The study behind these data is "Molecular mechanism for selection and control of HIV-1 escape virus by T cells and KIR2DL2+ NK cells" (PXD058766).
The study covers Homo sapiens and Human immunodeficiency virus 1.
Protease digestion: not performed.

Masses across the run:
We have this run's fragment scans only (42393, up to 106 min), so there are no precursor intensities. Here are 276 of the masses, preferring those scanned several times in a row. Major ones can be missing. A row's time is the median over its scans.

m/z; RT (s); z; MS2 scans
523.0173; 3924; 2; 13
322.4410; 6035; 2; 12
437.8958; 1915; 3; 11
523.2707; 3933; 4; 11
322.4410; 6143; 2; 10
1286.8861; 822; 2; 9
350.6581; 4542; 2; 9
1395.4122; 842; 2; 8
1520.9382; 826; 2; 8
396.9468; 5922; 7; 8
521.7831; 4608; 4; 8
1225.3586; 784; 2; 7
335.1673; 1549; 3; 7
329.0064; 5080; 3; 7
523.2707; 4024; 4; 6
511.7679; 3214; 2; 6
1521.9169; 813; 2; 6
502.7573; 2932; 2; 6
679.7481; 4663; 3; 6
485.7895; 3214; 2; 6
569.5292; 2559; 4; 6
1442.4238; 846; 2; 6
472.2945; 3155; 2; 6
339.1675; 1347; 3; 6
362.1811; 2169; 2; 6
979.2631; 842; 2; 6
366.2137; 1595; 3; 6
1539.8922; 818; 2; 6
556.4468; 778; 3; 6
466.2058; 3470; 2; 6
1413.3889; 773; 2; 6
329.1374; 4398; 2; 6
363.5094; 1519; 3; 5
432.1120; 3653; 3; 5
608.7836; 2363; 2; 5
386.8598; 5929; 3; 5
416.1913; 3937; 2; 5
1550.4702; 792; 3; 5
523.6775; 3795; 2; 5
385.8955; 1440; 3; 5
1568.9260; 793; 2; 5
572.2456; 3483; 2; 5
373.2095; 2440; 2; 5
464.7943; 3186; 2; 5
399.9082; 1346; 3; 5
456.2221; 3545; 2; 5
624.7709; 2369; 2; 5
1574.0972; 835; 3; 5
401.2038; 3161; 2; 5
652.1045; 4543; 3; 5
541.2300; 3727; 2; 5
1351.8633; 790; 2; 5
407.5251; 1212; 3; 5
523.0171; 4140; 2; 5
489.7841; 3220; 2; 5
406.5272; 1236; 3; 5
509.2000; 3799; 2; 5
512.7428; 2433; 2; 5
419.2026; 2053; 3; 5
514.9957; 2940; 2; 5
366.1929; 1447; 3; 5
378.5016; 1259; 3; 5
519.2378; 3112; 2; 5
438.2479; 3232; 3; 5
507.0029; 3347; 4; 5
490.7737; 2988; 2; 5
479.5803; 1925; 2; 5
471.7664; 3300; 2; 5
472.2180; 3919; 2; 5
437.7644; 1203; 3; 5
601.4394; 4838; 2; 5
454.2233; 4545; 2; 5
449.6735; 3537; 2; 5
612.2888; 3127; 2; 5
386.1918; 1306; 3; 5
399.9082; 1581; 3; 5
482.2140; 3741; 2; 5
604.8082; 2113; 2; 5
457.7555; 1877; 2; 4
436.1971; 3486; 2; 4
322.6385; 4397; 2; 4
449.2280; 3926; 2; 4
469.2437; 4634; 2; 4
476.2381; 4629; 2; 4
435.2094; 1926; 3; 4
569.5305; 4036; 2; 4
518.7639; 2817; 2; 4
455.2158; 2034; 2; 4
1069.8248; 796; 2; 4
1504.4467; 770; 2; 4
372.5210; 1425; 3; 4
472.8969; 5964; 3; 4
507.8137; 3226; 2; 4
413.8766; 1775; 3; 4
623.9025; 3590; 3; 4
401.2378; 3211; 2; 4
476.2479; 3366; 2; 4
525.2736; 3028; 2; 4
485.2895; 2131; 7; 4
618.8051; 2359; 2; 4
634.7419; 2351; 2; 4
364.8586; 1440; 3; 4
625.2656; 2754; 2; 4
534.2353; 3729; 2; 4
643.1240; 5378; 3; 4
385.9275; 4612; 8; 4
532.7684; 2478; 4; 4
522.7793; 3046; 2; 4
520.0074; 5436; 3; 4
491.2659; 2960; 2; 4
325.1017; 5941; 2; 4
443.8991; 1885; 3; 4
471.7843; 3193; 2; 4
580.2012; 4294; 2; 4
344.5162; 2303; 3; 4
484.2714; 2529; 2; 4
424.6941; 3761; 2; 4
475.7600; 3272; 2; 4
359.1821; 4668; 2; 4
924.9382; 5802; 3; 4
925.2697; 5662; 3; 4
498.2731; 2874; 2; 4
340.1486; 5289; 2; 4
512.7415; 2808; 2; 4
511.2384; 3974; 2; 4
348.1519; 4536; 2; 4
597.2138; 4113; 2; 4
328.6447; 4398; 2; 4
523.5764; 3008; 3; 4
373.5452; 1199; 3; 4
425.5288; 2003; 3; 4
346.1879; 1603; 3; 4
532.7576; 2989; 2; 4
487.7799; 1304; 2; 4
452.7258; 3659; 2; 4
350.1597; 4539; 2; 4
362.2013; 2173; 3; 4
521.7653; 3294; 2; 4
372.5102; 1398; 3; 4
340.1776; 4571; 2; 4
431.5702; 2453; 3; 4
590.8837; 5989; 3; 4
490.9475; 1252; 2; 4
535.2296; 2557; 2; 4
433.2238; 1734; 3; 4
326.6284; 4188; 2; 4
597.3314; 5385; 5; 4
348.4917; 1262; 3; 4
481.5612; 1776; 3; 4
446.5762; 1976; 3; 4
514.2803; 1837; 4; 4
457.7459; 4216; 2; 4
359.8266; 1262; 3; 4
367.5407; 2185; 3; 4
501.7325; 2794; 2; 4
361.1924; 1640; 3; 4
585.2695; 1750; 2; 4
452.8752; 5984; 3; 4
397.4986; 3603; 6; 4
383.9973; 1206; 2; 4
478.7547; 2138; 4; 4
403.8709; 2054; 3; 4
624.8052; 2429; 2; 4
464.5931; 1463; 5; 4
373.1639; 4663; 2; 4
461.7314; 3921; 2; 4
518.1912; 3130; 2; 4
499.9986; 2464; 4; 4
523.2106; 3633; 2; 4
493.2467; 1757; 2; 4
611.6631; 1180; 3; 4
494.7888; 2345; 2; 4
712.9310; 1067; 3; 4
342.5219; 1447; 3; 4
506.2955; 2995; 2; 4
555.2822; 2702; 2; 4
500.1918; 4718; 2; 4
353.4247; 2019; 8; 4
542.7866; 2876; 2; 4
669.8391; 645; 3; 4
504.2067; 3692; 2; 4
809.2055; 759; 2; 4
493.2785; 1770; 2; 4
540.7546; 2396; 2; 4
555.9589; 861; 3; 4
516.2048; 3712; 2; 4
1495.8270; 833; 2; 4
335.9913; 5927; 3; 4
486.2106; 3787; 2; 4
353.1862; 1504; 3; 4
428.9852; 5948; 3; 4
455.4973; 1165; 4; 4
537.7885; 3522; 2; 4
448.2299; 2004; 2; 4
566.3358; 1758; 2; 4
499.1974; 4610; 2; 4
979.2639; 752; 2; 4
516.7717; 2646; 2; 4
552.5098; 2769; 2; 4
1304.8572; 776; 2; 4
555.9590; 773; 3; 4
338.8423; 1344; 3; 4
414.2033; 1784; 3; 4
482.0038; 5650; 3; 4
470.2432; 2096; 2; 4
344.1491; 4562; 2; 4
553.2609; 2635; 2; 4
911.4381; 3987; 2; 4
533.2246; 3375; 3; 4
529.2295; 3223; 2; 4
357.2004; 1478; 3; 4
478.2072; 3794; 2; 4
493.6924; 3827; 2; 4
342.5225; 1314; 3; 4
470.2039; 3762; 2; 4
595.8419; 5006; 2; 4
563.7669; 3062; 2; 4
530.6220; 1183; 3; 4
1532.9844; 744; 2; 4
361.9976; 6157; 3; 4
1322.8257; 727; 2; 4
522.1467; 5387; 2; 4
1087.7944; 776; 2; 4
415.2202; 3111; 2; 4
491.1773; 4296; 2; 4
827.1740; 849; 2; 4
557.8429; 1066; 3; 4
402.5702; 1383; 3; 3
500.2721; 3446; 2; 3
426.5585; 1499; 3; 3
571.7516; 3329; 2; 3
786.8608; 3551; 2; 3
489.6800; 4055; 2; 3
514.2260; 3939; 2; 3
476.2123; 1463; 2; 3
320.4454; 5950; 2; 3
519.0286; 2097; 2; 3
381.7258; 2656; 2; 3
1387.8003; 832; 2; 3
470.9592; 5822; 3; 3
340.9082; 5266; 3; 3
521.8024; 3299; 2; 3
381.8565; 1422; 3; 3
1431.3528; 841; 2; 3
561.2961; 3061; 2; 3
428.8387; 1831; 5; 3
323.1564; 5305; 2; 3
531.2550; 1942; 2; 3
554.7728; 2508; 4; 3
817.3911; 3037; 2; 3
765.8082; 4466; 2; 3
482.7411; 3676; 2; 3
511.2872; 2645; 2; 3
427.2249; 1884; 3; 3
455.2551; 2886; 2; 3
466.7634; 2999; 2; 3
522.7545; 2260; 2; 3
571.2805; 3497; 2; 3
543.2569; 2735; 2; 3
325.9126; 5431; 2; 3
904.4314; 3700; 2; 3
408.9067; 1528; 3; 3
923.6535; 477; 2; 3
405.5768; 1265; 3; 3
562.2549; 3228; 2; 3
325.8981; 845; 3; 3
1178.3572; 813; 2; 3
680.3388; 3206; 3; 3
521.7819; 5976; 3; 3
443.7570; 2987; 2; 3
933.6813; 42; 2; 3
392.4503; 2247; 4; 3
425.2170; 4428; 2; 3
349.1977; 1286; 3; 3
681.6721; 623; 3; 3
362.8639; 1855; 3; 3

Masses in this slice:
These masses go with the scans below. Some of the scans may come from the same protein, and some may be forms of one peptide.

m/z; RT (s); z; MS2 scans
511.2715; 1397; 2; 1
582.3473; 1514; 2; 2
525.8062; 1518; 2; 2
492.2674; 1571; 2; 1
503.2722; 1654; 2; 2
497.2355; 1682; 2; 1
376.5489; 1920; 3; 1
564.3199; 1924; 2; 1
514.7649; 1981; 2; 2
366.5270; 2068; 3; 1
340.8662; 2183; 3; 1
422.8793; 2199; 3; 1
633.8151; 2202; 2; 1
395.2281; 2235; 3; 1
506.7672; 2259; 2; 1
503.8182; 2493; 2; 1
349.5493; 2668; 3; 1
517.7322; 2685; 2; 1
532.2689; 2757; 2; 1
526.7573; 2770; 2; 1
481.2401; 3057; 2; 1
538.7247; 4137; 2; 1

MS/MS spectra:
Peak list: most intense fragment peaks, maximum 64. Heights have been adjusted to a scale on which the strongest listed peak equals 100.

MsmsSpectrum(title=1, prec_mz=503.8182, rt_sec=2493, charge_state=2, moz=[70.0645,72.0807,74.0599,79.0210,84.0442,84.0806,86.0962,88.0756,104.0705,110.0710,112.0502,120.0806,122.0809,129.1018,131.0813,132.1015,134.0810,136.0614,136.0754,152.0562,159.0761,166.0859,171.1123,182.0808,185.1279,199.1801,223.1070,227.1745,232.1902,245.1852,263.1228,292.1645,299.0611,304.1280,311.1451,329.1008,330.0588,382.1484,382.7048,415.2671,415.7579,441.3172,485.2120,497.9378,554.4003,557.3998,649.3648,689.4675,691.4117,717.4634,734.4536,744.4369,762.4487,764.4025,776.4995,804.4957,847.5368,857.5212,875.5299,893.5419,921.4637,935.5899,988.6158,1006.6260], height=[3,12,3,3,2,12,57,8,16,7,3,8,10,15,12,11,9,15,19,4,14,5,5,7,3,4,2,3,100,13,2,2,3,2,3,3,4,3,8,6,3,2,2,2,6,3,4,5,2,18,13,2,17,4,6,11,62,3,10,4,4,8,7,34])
Match: ASYKKAIIL [99%]
Assigned peaks: Imm-K-NH3 (84.0806) | Imm-L/I (86.0962) | a2 (131.0813) | y1 (132.1015) | Imm-Y (136.0754) | b2 (159.0761) | y2-H2O (227.1745) | y2 (245.1852) | b3-H2O (304.1280) | KKAI internal (441.3172) | y5 (557.3998) | b6 (649.3648) | a7 (734.4536) | b7-H2O (744.4369) | b7 (762.4487) | a8 (847.5368) | b8-H2O (857.5212) | b8 (875.5299) | y8 (935.5899) | precursor (1006.6260)

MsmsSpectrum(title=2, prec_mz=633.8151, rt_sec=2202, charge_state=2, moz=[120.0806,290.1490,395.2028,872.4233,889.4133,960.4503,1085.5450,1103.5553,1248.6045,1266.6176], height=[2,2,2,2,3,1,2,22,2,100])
Match: AAFAPREEGRY [90%]
Assigned peaks: Imm-F (120.0806) | b3 (290.1490) | y3 (395.2028) | b8 (872.4233) | y7-NH3 (889.4133) | y8-NH3 (960.4503) | b10 (1085.5450) | precursor (1266.6176)

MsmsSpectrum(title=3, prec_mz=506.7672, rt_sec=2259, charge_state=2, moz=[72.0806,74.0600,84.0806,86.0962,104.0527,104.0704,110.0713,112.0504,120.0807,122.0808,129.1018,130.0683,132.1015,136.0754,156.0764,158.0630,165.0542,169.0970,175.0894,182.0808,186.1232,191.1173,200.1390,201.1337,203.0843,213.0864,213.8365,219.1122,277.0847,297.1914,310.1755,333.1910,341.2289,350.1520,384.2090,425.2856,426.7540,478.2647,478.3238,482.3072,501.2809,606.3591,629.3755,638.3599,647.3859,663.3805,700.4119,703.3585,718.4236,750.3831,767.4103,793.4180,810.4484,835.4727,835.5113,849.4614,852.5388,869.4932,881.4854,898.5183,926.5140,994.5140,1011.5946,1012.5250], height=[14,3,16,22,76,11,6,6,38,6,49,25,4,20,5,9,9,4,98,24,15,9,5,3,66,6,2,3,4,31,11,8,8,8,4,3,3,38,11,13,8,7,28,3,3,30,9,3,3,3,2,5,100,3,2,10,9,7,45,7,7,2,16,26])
Match: MAFGKPAKY [99%]
Assigned peaks: Imm-K-NH3 (84.0806) | Imm-M (104.0527) | Imm-F (120.0807) | Imm-Y (136.0754) | PA internal (169.0970) | a2 (175.0894) | y1 (182.0808) | GK internal (186.1232) | AF-CO internal (191.1173) | AK internal (200.1390) | b2 (203.0843) | AF internal (219.1122) | KPA internal (297.1914) | y2 (310.1755) | FGK internal (333.1910) | b3 (350.1520) | KPAK internal (425.2856) | y4 (478.2647) | y5 (606.3591) | y6 (663.3805) | b7 (703.3585) | y7-NH3 (793.4180) | y7 (810.4484) | y8 (881.4854) | precursor (1012.5250)

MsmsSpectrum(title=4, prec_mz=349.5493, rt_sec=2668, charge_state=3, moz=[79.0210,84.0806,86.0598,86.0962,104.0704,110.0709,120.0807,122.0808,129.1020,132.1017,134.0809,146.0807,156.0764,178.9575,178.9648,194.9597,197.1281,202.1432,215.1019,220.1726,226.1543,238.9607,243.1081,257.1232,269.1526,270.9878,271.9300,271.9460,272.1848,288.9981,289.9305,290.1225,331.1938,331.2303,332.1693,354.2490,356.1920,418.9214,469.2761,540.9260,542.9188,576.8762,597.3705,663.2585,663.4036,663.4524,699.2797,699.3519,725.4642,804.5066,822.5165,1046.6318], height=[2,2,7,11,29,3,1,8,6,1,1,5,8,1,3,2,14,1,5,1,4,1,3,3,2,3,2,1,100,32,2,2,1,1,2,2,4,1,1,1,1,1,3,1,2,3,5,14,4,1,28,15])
Match: [-17.0265]-QIPKKILSH [99%]
Assigned peaks: Imm-K-NH3 (84.0806) | Imm-L/I (86.0962) | Imm-H (110.0709) | y1 (156.0764) | a2 (197.1281) | y2 (243.1081) | PKK internal (354.2490) | y3 (356.1920) | y4 (469.2761) | y5 (597.3705) | y6 (725.4642) | y7-H2O (804.5066) | y7 (822.5165) | precursor (1046.6318)

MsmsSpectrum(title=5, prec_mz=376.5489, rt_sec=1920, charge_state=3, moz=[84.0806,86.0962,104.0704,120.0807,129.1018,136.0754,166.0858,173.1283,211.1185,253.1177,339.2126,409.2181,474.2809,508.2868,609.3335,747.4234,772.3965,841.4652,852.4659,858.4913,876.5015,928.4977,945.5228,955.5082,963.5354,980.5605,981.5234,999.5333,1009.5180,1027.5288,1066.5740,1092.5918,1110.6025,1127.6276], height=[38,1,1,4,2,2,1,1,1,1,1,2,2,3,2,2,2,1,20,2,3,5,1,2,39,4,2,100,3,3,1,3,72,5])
Match: KARYTVRSF [99%]
Assigned peaks: Imm-K-NH3 (84.0806) | Imm-F (120.0807) | Imm-Y (136.0754) | y1 (166.0858) | y2 (253.1177) | b3-NH3 (339.2126) | y3 (409.2181) | y4 (508.2868) | y5 (609.3335) | y6 (772.3965) | b7-NH3 (858.4913) | y7 (928.4977) | b8-NH3 (945.5228) | y8-H2O (981.5234) | y8 (999.5333) | precursor (1127.6276)

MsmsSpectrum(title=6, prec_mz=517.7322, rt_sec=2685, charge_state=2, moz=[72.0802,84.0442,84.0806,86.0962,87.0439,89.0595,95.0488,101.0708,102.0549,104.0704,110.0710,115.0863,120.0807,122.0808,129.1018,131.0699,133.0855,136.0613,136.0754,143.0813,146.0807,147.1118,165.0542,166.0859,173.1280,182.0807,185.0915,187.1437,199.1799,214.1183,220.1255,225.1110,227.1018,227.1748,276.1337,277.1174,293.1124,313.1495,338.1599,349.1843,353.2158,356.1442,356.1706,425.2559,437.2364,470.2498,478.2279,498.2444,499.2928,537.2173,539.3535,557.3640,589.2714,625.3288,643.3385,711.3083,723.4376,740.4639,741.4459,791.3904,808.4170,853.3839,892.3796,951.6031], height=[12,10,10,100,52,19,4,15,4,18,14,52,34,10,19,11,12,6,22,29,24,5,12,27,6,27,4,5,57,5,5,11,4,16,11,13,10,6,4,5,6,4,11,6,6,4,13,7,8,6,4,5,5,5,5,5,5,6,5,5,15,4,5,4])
Match: AAAFHPEEY [95%]
Assigned peaks: Imm-E-H2O (84.0442) | Imm-E (102.0549) | Imm-H (110.0710) | a2 (115.0863) | Imm-F (120.0807) | Imm-Y (136.0754) | b2 (143.0813) | y1 (182.0807) | b3 (214.1183) | y2-H2O (293.1124) | PEE internal (356.1442) | AFH internal (356.1706) | a5 (470.2498) | b5 (498.2444) | y4 (537.2173) | b8 (853.3839) | y7 (892.3796)

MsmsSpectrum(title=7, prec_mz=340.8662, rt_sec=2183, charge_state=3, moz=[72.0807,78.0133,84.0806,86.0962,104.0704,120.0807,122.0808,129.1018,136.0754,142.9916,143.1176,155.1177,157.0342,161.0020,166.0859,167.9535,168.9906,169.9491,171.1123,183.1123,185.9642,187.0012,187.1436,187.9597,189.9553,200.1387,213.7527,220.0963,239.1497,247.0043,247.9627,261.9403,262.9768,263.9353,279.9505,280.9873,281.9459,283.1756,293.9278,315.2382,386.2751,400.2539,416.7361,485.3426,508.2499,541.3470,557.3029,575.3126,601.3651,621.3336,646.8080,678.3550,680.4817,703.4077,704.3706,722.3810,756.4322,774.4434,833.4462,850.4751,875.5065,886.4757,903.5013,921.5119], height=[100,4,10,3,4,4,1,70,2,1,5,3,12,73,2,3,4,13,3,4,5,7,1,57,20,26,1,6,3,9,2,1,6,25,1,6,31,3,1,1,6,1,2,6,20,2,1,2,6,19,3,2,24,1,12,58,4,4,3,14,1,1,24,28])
Match: VAKTLGREF [99%]
Assigned peaks: Imm-V (72.0807) | Imm-K-NH3 (84.0806) | Imm-L/I (86.0962) | Imm-F (120.0807) | a2 (143.1176) | y1 (166.0859) | b2 (171.1123) | b4 (400.2539) | y7-H2O++ (416.7361) | y4 (508.2499) | y5 (621.3336) | y6-H2O (704.3706) | y6 (722.3810) | y7-NH3 (833.4462) | y7 (850.4751) | y8-H2O (903.5013) | y8 (921.5119)

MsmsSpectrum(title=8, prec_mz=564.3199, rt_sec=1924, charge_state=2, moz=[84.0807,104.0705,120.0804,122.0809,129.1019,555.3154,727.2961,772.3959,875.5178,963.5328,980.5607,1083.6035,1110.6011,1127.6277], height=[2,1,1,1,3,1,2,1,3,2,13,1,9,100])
Match: KARYTVRSF [90%]
Assigned peaks: Imm-K-NH3 (84.0807) | Imm-F (120.0804) | precursor-H2O++ (555.3154) | y6 (772.3959) | b7 (875.5178) | precursor (1127.6277)

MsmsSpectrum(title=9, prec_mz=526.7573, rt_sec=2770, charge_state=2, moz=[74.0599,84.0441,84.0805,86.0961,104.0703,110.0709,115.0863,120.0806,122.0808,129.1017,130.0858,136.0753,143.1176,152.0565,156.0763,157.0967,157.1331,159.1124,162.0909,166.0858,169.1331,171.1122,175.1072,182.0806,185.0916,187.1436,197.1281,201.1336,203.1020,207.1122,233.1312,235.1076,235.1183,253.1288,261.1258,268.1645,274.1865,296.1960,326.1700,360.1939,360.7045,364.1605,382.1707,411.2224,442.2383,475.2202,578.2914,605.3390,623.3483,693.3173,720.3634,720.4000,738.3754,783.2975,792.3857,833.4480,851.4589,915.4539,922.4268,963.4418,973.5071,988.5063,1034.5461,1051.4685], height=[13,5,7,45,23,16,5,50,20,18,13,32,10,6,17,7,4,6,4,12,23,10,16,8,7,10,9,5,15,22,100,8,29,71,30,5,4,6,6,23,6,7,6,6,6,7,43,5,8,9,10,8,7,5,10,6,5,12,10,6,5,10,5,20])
Match: M[+15.9949]IVDPVEPH [99%]
Assigned peaks: Imm-E-H2O (84.0441) | Imm-L/I (86.0961) | Imm-H (110.0709) | y1 (156.0763) | b2-CH4SO (197.1281) | a2 (233.1312) | y2-H2O (235.1183) | y2 (253.1288) | b2 (261.1258) | b3-CH4SO (296.1960) | PVE internal (326.1700) | b3 (360.1939) | y3-H2O (364.1605) | y3 (382.1707) | b4-CH4SO (411.2224) | b4 (475.2202) | y5 (578.2914) | y6 (693.3173) | y7 (792.3857)

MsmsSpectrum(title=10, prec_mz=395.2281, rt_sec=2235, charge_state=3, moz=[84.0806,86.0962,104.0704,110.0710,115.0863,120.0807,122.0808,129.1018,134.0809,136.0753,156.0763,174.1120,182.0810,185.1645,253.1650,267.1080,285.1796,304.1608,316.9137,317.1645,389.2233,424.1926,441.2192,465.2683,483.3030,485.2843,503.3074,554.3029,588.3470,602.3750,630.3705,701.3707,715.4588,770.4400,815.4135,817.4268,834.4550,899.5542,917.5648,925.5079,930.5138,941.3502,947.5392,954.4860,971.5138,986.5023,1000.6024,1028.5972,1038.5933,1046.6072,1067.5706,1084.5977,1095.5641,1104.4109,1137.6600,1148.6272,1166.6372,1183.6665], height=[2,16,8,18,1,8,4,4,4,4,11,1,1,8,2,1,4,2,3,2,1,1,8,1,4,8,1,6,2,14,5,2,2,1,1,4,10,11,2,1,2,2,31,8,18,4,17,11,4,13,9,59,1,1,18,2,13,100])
Match: VIRNFLREH [99%]
Assigned peaks: Imm-L/I (86.0962) | Imm-H (110.0710) | Imm-F (120.0807) | y1 (156.0763) | a2 (185.1645) | y2-H2O (267.1080) | precursor-H2O+++ (389.2233) | y3-NH3 (424.1926) | y3 (441.2192) | b4 (483.3030) | y4 (554.3029) | a5 (602.3750) | b5 (630.3705) | y5 (701.3707) | y6 (815.4135) | b7 (899.5542) | y7-NH3 (954.4860) | y7 (971.5138) | a8 (1000.6024) | b8 (1028.5972) | y8-NH3 (1067.5706) | y8 (1084.5977) | precursor (1183.6665)

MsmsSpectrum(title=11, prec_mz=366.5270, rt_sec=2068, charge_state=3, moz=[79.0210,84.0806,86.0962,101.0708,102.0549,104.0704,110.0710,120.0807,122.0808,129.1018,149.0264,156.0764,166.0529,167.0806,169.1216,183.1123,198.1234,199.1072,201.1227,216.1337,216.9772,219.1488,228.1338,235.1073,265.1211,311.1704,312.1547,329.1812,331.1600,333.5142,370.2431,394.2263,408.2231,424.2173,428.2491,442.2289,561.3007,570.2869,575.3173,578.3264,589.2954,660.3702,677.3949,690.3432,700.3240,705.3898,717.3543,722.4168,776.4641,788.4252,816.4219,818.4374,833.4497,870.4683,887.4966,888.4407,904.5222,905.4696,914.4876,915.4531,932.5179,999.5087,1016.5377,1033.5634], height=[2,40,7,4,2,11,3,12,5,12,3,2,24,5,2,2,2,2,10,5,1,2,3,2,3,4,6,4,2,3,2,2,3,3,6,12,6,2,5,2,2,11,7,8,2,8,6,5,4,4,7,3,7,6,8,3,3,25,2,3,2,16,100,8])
Match: KSKDFVQVM[+15.9949] [99%]
Assigned peaks: Imm-K-NH3 (84.0806) | Imm-Q (101.0708) | y1-CH4SO (102.0549) | Imm-F (120.0807) | y1 (166.0529) | b2-H2O (198.1234) | b2-NH3 (199.1072) | y2-CH4SO (201.1227) | b2 (216.1337) | y2 (265.1211) | y3-CH4SO (329.1812) | b7-H2O++ (408.2231) | y4-CH4SO (428.2491) | b4-NH3 (442.2289) | y5-CH4SO (575.3173) | b5-NH3 (589.2954) | a6 (677.3949) | y6-CH4SO (690.3432) | b6 (705.3898) | b7-NH3 (816.4219) | y7-CH4SO (818.4374) | b7 (833.4497) | a8 (904.5222) | y8-CH4SO (905.4696) | b8 (932.5179)

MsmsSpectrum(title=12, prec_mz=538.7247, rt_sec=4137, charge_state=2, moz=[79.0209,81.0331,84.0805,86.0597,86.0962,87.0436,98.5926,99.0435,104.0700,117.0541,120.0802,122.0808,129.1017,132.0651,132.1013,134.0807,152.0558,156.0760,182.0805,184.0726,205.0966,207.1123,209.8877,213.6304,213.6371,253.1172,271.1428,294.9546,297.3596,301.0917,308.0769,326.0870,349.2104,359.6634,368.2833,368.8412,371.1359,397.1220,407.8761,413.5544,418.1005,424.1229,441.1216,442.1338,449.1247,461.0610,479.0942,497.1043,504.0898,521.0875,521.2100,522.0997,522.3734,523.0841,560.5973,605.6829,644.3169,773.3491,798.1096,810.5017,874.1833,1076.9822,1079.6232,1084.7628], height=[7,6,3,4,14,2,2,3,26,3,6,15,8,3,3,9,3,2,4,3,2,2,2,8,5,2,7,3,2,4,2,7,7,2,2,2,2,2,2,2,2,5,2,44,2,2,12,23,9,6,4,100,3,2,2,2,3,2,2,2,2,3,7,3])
Match: unassigned

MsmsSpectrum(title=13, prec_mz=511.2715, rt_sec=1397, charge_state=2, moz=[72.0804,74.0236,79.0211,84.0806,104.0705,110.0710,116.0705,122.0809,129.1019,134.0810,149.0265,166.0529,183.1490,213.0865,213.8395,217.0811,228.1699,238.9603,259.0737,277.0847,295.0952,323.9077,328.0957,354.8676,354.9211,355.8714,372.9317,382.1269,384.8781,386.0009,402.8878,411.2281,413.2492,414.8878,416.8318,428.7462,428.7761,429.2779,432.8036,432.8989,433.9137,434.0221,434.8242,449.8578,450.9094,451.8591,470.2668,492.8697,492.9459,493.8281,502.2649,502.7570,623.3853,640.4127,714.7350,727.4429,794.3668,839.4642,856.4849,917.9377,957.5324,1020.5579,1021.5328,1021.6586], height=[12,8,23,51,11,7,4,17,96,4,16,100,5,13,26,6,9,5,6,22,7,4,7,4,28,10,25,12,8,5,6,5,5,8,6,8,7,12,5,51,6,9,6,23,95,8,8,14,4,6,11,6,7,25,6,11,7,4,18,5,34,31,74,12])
Match: KVKGQVSEM[+15.9949] [99%]
Assigned peaks: Imm-V (72.0804) | Imm-K-NH3 (84.0806) | y1 (166.0529) | b2 (228.1699) | y2-H2O (277.0847) | y2 (295.0952) | y3 (382.1269) | VKGQ internal (413.2492) | b8++ (428.7462) | precursor-H2O++ (502.2649) | precursor-NH3++ (502.7570) | b6-NH3 (623.3853) | b6 (640.4127) | b7 (727.4429) | y7 (794.3668) | b8-NH3 (839.4642) | b8 (856.4849) | precursor (1021.5328)

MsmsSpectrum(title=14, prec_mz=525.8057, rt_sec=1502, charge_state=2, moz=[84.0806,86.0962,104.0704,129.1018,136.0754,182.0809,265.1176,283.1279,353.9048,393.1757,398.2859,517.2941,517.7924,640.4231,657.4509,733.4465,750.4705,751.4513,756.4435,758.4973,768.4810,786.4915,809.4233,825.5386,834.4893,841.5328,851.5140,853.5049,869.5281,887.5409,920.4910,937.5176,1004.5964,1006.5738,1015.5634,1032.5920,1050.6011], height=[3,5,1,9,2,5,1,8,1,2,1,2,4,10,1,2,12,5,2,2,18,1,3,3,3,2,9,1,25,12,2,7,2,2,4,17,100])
Match: IKRNKQTY [99%]
Assigned peaks: Imm-K-NH3 (84.0806) | Imm-L/I (86.0962) | Imm-Y (136.0754) | y1 (182.0809) | y2-H2O (265.1176) | y2 (283.1279) | y3-H2O (393.1757) | b3 (398.2859) | precursor-NH3++ (517.2941) | b5 (640.4231) | b6-H2O (750.4705) | b6-NH3 (751.4513) | b6 (768.4810) | y6 (809.4233) | a7 (841.5328) | b7-H2O (851.5140) | b7 (869.5281) | y7-NH3 (920.4910) | y7 (937.5176) | precursor (1050.6011)

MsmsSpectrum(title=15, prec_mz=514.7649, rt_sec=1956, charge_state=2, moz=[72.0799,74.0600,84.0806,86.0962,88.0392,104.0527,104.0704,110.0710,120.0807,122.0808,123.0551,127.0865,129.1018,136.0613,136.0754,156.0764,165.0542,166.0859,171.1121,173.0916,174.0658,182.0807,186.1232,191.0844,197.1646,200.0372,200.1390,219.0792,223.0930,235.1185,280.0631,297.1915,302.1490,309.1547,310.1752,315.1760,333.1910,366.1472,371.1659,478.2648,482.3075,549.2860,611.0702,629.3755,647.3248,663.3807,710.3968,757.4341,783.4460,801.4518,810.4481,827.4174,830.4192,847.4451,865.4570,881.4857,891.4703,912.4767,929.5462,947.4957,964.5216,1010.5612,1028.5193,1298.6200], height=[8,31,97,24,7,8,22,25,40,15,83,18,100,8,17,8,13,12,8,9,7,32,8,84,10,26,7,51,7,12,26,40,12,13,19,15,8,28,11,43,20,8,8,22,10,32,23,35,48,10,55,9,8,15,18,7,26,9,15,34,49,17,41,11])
Relative to scan 3, this peptide measures about 16.00 Da heavier. Recurring here: that scan's y1, y2, y4, y6, y7 and y8. Shifted by that mass: scan 3's b2 to 219.0792, b3 to 366.1472.
Match: M[+15.9949]AFGKPAKY [99%]
Assigned peaks: Imm-K-NH3 (84.0806) | Imm-M (104.0527) | Imm-F (120.0807) | Imm-Y (136.0754) | y1 (182.0807) | a2 (191.0844) | b2 (219.0792) | KPA internal (297.1915) | b3-CH4SO (302.1490) | y2 (310.1752) | FGK internal (333.1910) | b3 (366.1472) | y4 (478.2648) | y6 (663.3807) | b8-CH4SO (783.4460) | y7 (810.4481) | b8-NH3 (830.4192) | b8 (847.4451) | y8 (881.4857) | precursor (1028.5193)

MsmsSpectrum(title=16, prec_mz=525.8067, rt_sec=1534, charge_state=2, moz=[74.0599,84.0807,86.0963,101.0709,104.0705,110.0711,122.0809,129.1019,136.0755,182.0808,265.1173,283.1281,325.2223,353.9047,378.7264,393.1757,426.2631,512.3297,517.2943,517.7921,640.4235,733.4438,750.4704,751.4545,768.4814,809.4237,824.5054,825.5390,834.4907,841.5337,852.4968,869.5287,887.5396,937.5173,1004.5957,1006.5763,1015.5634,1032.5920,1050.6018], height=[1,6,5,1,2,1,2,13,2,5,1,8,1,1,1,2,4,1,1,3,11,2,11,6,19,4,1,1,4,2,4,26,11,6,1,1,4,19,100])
The same precursor as scan 14. Recurring here: that scan's b5, b6, b7, y1, y2, y6 and y7.
Match: IKRNKQTY [99%]
Assigned peaks: Imm-T (74.0599) | Imm-K-NH3 (84.0807) | Imm-L/I (86.0963) | Imm-Q (101.0709) | Imm-Y (136.0755) | y1 (182.0808) | y2-H2O (265.1173) | y2 (283.1281) | y3-H2O (393.1757) | b7-H2O++ (426.2631) | b4 (512.3297) | precursor-NH3++ (517.2943) | b5 (640.4235) | b6-H2O (750.4704) | b6-NH3 (751.4545) | b6 (768.4814) | y6 (809.4237) | a7 (841.5337) | b7-NH3 (852.4968) | b7 (869.5287) | y7 (937.5173) | precursor (1050.6018)

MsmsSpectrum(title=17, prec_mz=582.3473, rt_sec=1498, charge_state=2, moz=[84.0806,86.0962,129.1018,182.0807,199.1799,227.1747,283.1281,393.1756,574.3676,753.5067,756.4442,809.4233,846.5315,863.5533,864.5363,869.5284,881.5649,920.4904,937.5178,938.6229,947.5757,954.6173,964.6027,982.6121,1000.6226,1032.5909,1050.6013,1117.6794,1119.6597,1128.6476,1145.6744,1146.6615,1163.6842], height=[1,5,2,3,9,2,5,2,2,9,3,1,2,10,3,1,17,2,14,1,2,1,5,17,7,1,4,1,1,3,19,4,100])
Compared with scan 16, this peptide measures about 113.08 Da heavier. The peaks in common include scan 16's y1, y2, y6 and y7. Shifted by that mass: scan 16's b5 to 753.5067 (b6 here), b6 to 881.5649 (b7 here), b7 to 982.6121 (b8 here).
Match: LIKRNKQTY [99%]
Assigned peaks: Imm-K-NH3 (84.0806) | Imm-L/I (86.0962) | y1 (182.0807) | a2 (199.1799) | b2 (227.1747) | y2 (283.1281) | y3-H2O (393.1756) | b6 (753.5067) | y6 (809.4233) | b7-H2O (863.5533) | b7-NH3 (864.5363) | b7 (881.5649) | y7-NH3 (920.4904) | y7 (937.5178) | a8 (954.6173) | b8-H2O (964.6027) | b8 (982.6121) | y8-H2O (1032.5909) | y8 (1050.6013) | precursor (1163.6842)

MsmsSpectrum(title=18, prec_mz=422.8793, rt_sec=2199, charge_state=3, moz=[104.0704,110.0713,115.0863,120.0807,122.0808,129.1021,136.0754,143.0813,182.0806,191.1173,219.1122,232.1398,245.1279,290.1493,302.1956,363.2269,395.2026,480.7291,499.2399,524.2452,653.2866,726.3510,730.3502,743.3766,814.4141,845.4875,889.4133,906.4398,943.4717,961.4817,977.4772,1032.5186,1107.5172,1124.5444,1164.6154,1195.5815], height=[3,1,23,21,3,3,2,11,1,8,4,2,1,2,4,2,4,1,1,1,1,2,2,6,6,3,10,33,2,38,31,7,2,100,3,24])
Match: AAFAPREEGRY [99%]
Assigned peaks: a2 (115.0863) | Imm-F (120.0807) | Imm-Y (136.0754) | b2 (143.0813) | y1 (182.0806) | AF-CO internal (191.1173) | AF internal (219.1122) | b3 (290.1493) | y3 (395.2026) | y8-NH3++ (480.7291) | y4 (524.2452) | y5 (653.2866) | b7-NH3 (726.3510) | b7 (743.3766) | y7-NH3 (889.4133) | y7 (906.4398) | y8 (977.4772) | y9-NH3 (1107.5172) | y9 (1124.5444) | y10 (1195.5815)

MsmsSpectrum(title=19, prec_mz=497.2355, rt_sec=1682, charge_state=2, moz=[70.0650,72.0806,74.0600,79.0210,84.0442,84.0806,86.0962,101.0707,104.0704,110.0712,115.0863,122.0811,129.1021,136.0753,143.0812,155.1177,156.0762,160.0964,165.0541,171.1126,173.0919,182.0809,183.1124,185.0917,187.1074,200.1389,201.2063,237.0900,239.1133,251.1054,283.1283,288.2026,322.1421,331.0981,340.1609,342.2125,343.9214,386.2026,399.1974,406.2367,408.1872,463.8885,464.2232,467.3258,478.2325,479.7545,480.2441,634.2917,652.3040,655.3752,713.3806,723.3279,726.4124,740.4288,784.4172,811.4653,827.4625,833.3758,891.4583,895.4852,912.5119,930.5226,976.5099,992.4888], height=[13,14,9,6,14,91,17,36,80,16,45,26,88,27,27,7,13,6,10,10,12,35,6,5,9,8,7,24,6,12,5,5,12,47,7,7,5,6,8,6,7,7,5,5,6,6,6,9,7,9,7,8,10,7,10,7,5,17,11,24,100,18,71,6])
Match: AAQTTHTTY [95%]
Assigned peaks: Imm-T (74.0600) | Imm-Q-NH3 (84.0442) | Imm-Q (101.0707) | Imm-H (110.0712) | a2 (115.0863) | Imm-Y (136.0753) | b2 (143.0812) | y1 (182.0809) | y2 (283.1283) | y6 (723.3279) | y7-H2O (833.3758)

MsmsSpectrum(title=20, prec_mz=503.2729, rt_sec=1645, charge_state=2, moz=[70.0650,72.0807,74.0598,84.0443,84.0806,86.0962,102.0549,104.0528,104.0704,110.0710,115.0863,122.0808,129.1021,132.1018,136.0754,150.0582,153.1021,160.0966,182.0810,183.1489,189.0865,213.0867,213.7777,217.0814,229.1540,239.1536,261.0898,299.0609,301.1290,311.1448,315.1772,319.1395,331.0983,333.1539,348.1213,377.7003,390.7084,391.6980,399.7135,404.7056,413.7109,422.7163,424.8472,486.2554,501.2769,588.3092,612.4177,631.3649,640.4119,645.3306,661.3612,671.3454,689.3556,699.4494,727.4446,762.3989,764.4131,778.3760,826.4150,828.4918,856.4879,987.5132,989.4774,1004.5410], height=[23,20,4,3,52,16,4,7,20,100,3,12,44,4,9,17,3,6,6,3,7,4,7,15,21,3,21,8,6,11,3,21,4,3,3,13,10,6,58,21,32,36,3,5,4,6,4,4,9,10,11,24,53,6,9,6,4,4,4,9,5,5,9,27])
Against scan 13, this peptide measures about 16.00 Da lighter. Shared peaks include scan 13's b6, b7 and b8. Shifted by that mass: scan 13's y1 to 150.0582, y7 to 778.3760.
Match: KVKGQVSEM [90%]
Assigned peaks: Imm-V (72.0807) | Imm-E-H2O (84.0443) | Imm-K-NH3 (84.0806) | Imm-E (102.0549) | Imm-M (104.0528) | y1 (150.0582) | y2-H2O (261.0898) | y3-H2O (348.1213) | a6 (612.4177) | b6 (640.4119) | a7 (699.4494) | b7 (727.4446) | y7 (778.3760) | a8 (828.4918) | b8 (856.4879)

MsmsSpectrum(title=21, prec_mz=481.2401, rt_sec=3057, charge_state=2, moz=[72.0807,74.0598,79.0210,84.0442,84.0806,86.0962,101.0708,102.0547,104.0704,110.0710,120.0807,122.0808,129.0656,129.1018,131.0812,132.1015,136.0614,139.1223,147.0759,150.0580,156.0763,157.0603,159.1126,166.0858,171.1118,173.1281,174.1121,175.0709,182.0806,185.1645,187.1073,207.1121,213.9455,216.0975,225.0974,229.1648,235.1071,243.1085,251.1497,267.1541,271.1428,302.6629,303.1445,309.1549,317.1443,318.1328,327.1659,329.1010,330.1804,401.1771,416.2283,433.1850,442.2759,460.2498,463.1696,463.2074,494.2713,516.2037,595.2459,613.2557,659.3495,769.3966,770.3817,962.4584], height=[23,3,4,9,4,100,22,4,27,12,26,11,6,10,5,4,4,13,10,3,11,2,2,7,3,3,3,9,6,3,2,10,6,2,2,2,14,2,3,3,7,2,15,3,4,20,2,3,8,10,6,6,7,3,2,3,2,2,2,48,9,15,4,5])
Match: SSQGSVIHF [90%]
Assigned peaks: Imm-V (72.0807) | Imm-Q-NH3 (84.0442) | Imm-L/I (86.0962) | Imm-Q (101.0708) | Imm-H (110.0710) | Imm-F (120.0807) | a2 (147.0759) | b2-H2O (157.0603) | SV-CO internal (159.1126) | y1 (166.0858) | b2 (175.0709) | SV internal (187.1073) | SQ internal (216.0975) | IH internal (251.1497) | y2 (303.1445) | y6++ (330.1804) | y3 (416.2283) | y6 (659.3495) | y7-H2O (769.3966) | y7-NH3 (770.3817)

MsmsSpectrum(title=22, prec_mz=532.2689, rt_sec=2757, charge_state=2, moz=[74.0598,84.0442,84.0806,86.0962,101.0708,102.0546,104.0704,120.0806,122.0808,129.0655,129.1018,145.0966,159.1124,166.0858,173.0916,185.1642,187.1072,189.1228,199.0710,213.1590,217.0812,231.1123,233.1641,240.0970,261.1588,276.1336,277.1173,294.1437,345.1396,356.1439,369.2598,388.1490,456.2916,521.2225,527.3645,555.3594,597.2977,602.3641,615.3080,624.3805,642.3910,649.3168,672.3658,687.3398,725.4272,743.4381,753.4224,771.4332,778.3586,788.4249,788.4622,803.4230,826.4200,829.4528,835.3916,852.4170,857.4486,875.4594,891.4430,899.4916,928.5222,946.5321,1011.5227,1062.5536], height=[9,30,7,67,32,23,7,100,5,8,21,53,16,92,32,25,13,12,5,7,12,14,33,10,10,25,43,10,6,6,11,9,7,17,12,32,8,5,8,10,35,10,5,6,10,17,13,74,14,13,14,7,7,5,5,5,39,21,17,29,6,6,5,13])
Match: TAIEKPEEF [99%]
Assigned peaks: a1 (74.0598) | Imm-E-H2O (84.0442) | Imm-K-NH3 (84.0806) | Imm-L/I (86.0962) | Imm-E (102.0546) | Imm-F (120.0806) | a2 (145.0966) | y1 (166.0858) | b2 (173.0916) | y2-H2O (277.1173) | PEE internal (356.1439) | y4 (521.2225) | y5 (649.3168) | y6 (778.3586) | y7 (891.4430)

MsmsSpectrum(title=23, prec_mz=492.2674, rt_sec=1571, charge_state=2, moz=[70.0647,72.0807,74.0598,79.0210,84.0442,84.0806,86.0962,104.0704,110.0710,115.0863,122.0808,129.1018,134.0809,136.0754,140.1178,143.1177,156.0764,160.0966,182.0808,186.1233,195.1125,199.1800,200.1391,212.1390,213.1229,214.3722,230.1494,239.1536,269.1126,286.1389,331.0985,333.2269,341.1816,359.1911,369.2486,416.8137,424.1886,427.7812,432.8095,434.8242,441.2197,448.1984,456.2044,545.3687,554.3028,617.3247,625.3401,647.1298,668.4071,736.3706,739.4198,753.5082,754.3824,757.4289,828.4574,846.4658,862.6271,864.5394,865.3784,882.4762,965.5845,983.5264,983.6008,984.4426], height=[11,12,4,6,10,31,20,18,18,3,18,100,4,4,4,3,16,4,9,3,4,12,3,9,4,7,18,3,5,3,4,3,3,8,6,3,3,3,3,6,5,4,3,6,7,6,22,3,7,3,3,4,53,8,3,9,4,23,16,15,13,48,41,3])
Match: TKEAIREH [99%]
Assigned peaks: a1 (74.0598) | Imm-E-H2O (84.0442) | Imm-K-NH3 (84.0806) | Imm-L/I (86.0962) | Imm-H (110.0710) | y1 (156.0764) | b2-H2O (212.1390) | b2-NH3 (213.1229) | b2 (230.1494) | b3-H2O (341.1816) | b3 (359.1911) | y3-NH3 (424.1886) | y3 (441.2197) | y4 (554.3028) | y5 (625.3401) | y6-H2O (736.3706) | y6 (754.3824) | b7 (828.4574) | y7 (882.4762) | precursor (983.5264)

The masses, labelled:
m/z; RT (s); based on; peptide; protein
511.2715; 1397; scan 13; KVKGQVSEM[+15.9949]; NCAPD2
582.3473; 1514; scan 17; LIKRNKQTY; RPL28
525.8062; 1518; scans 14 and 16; IKRNKQTY; RPL28
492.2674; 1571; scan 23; TKEAIREH; TCEA1 (or a close relative)
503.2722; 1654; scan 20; KVKGQVSEM; NCAPD2
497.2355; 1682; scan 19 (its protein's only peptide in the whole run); AAQTTHTTY; CPAP (rests on one peptide)
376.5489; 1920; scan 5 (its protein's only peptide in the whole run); KARYTVRSF; RPL11 (rests on one peptide)
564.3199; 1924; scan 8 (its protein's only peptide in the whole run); KARYTVRSF; RPL11 (rests on one peptide)
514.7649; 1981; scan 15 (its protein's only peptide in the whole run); M[+15.9949]AFGKPAKY; TMEM222 (rests on one peptide)
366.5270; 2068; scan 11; KSKDFVQVM[+15.9949]; PRKDC
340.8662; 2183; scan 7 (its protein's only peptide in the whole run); VAKTLGREF; LONP2 (rests on one peptide)
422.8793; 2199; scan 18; AAFAPREEGRY; TMEM201
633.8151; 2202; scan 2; AAFAPREEGRY; TMEM201
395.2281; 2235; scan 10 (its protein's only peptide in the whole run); VIRNFLREH; CDC6 (rests on one peptide)
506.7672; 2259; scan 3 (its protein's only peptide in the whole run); MAFGKPAKY; TMEM222 (rests on one peptide)
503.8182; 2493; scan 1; ASYKKAIIL; NCAPD2
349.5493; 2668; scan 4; [-17.0265]-QIPKKILSH; PEAK1
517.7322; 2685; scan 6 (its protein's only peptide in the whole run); AAAFHPEEY; PHF13 (rests on one peptide)
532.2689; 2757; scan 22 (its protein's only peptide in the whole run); TAIEKPEEF; SPESP1 (rests on one peptide)
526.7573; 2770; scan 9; M[+15.9949]IVDPVEPH; TRIM28
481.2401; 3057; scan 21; SSQGSVIHF; PRKDC
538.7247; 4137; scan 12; no label; -

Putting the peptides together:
- Scans 1, 13 and 20: 2 peptides of Condensin complex subunit 1 (NCAPD2, Q15021). These scans cover residues 527-535 and 1126-1134 of its 1401 residues.
- Scans 11 and 21: 2 peptides of DNA-dependent protein kinase catalytic subunit (PRKDC, P78527). These scans cover residues 1545-1553 and 2416-2424 of its 4128 residues.
- Scans 14, 16 and 17: 2 peptides of Large ribosomal subunit protein eL28 (RPL28, P46779). These scans cover residues 17-25 of its 137 residues.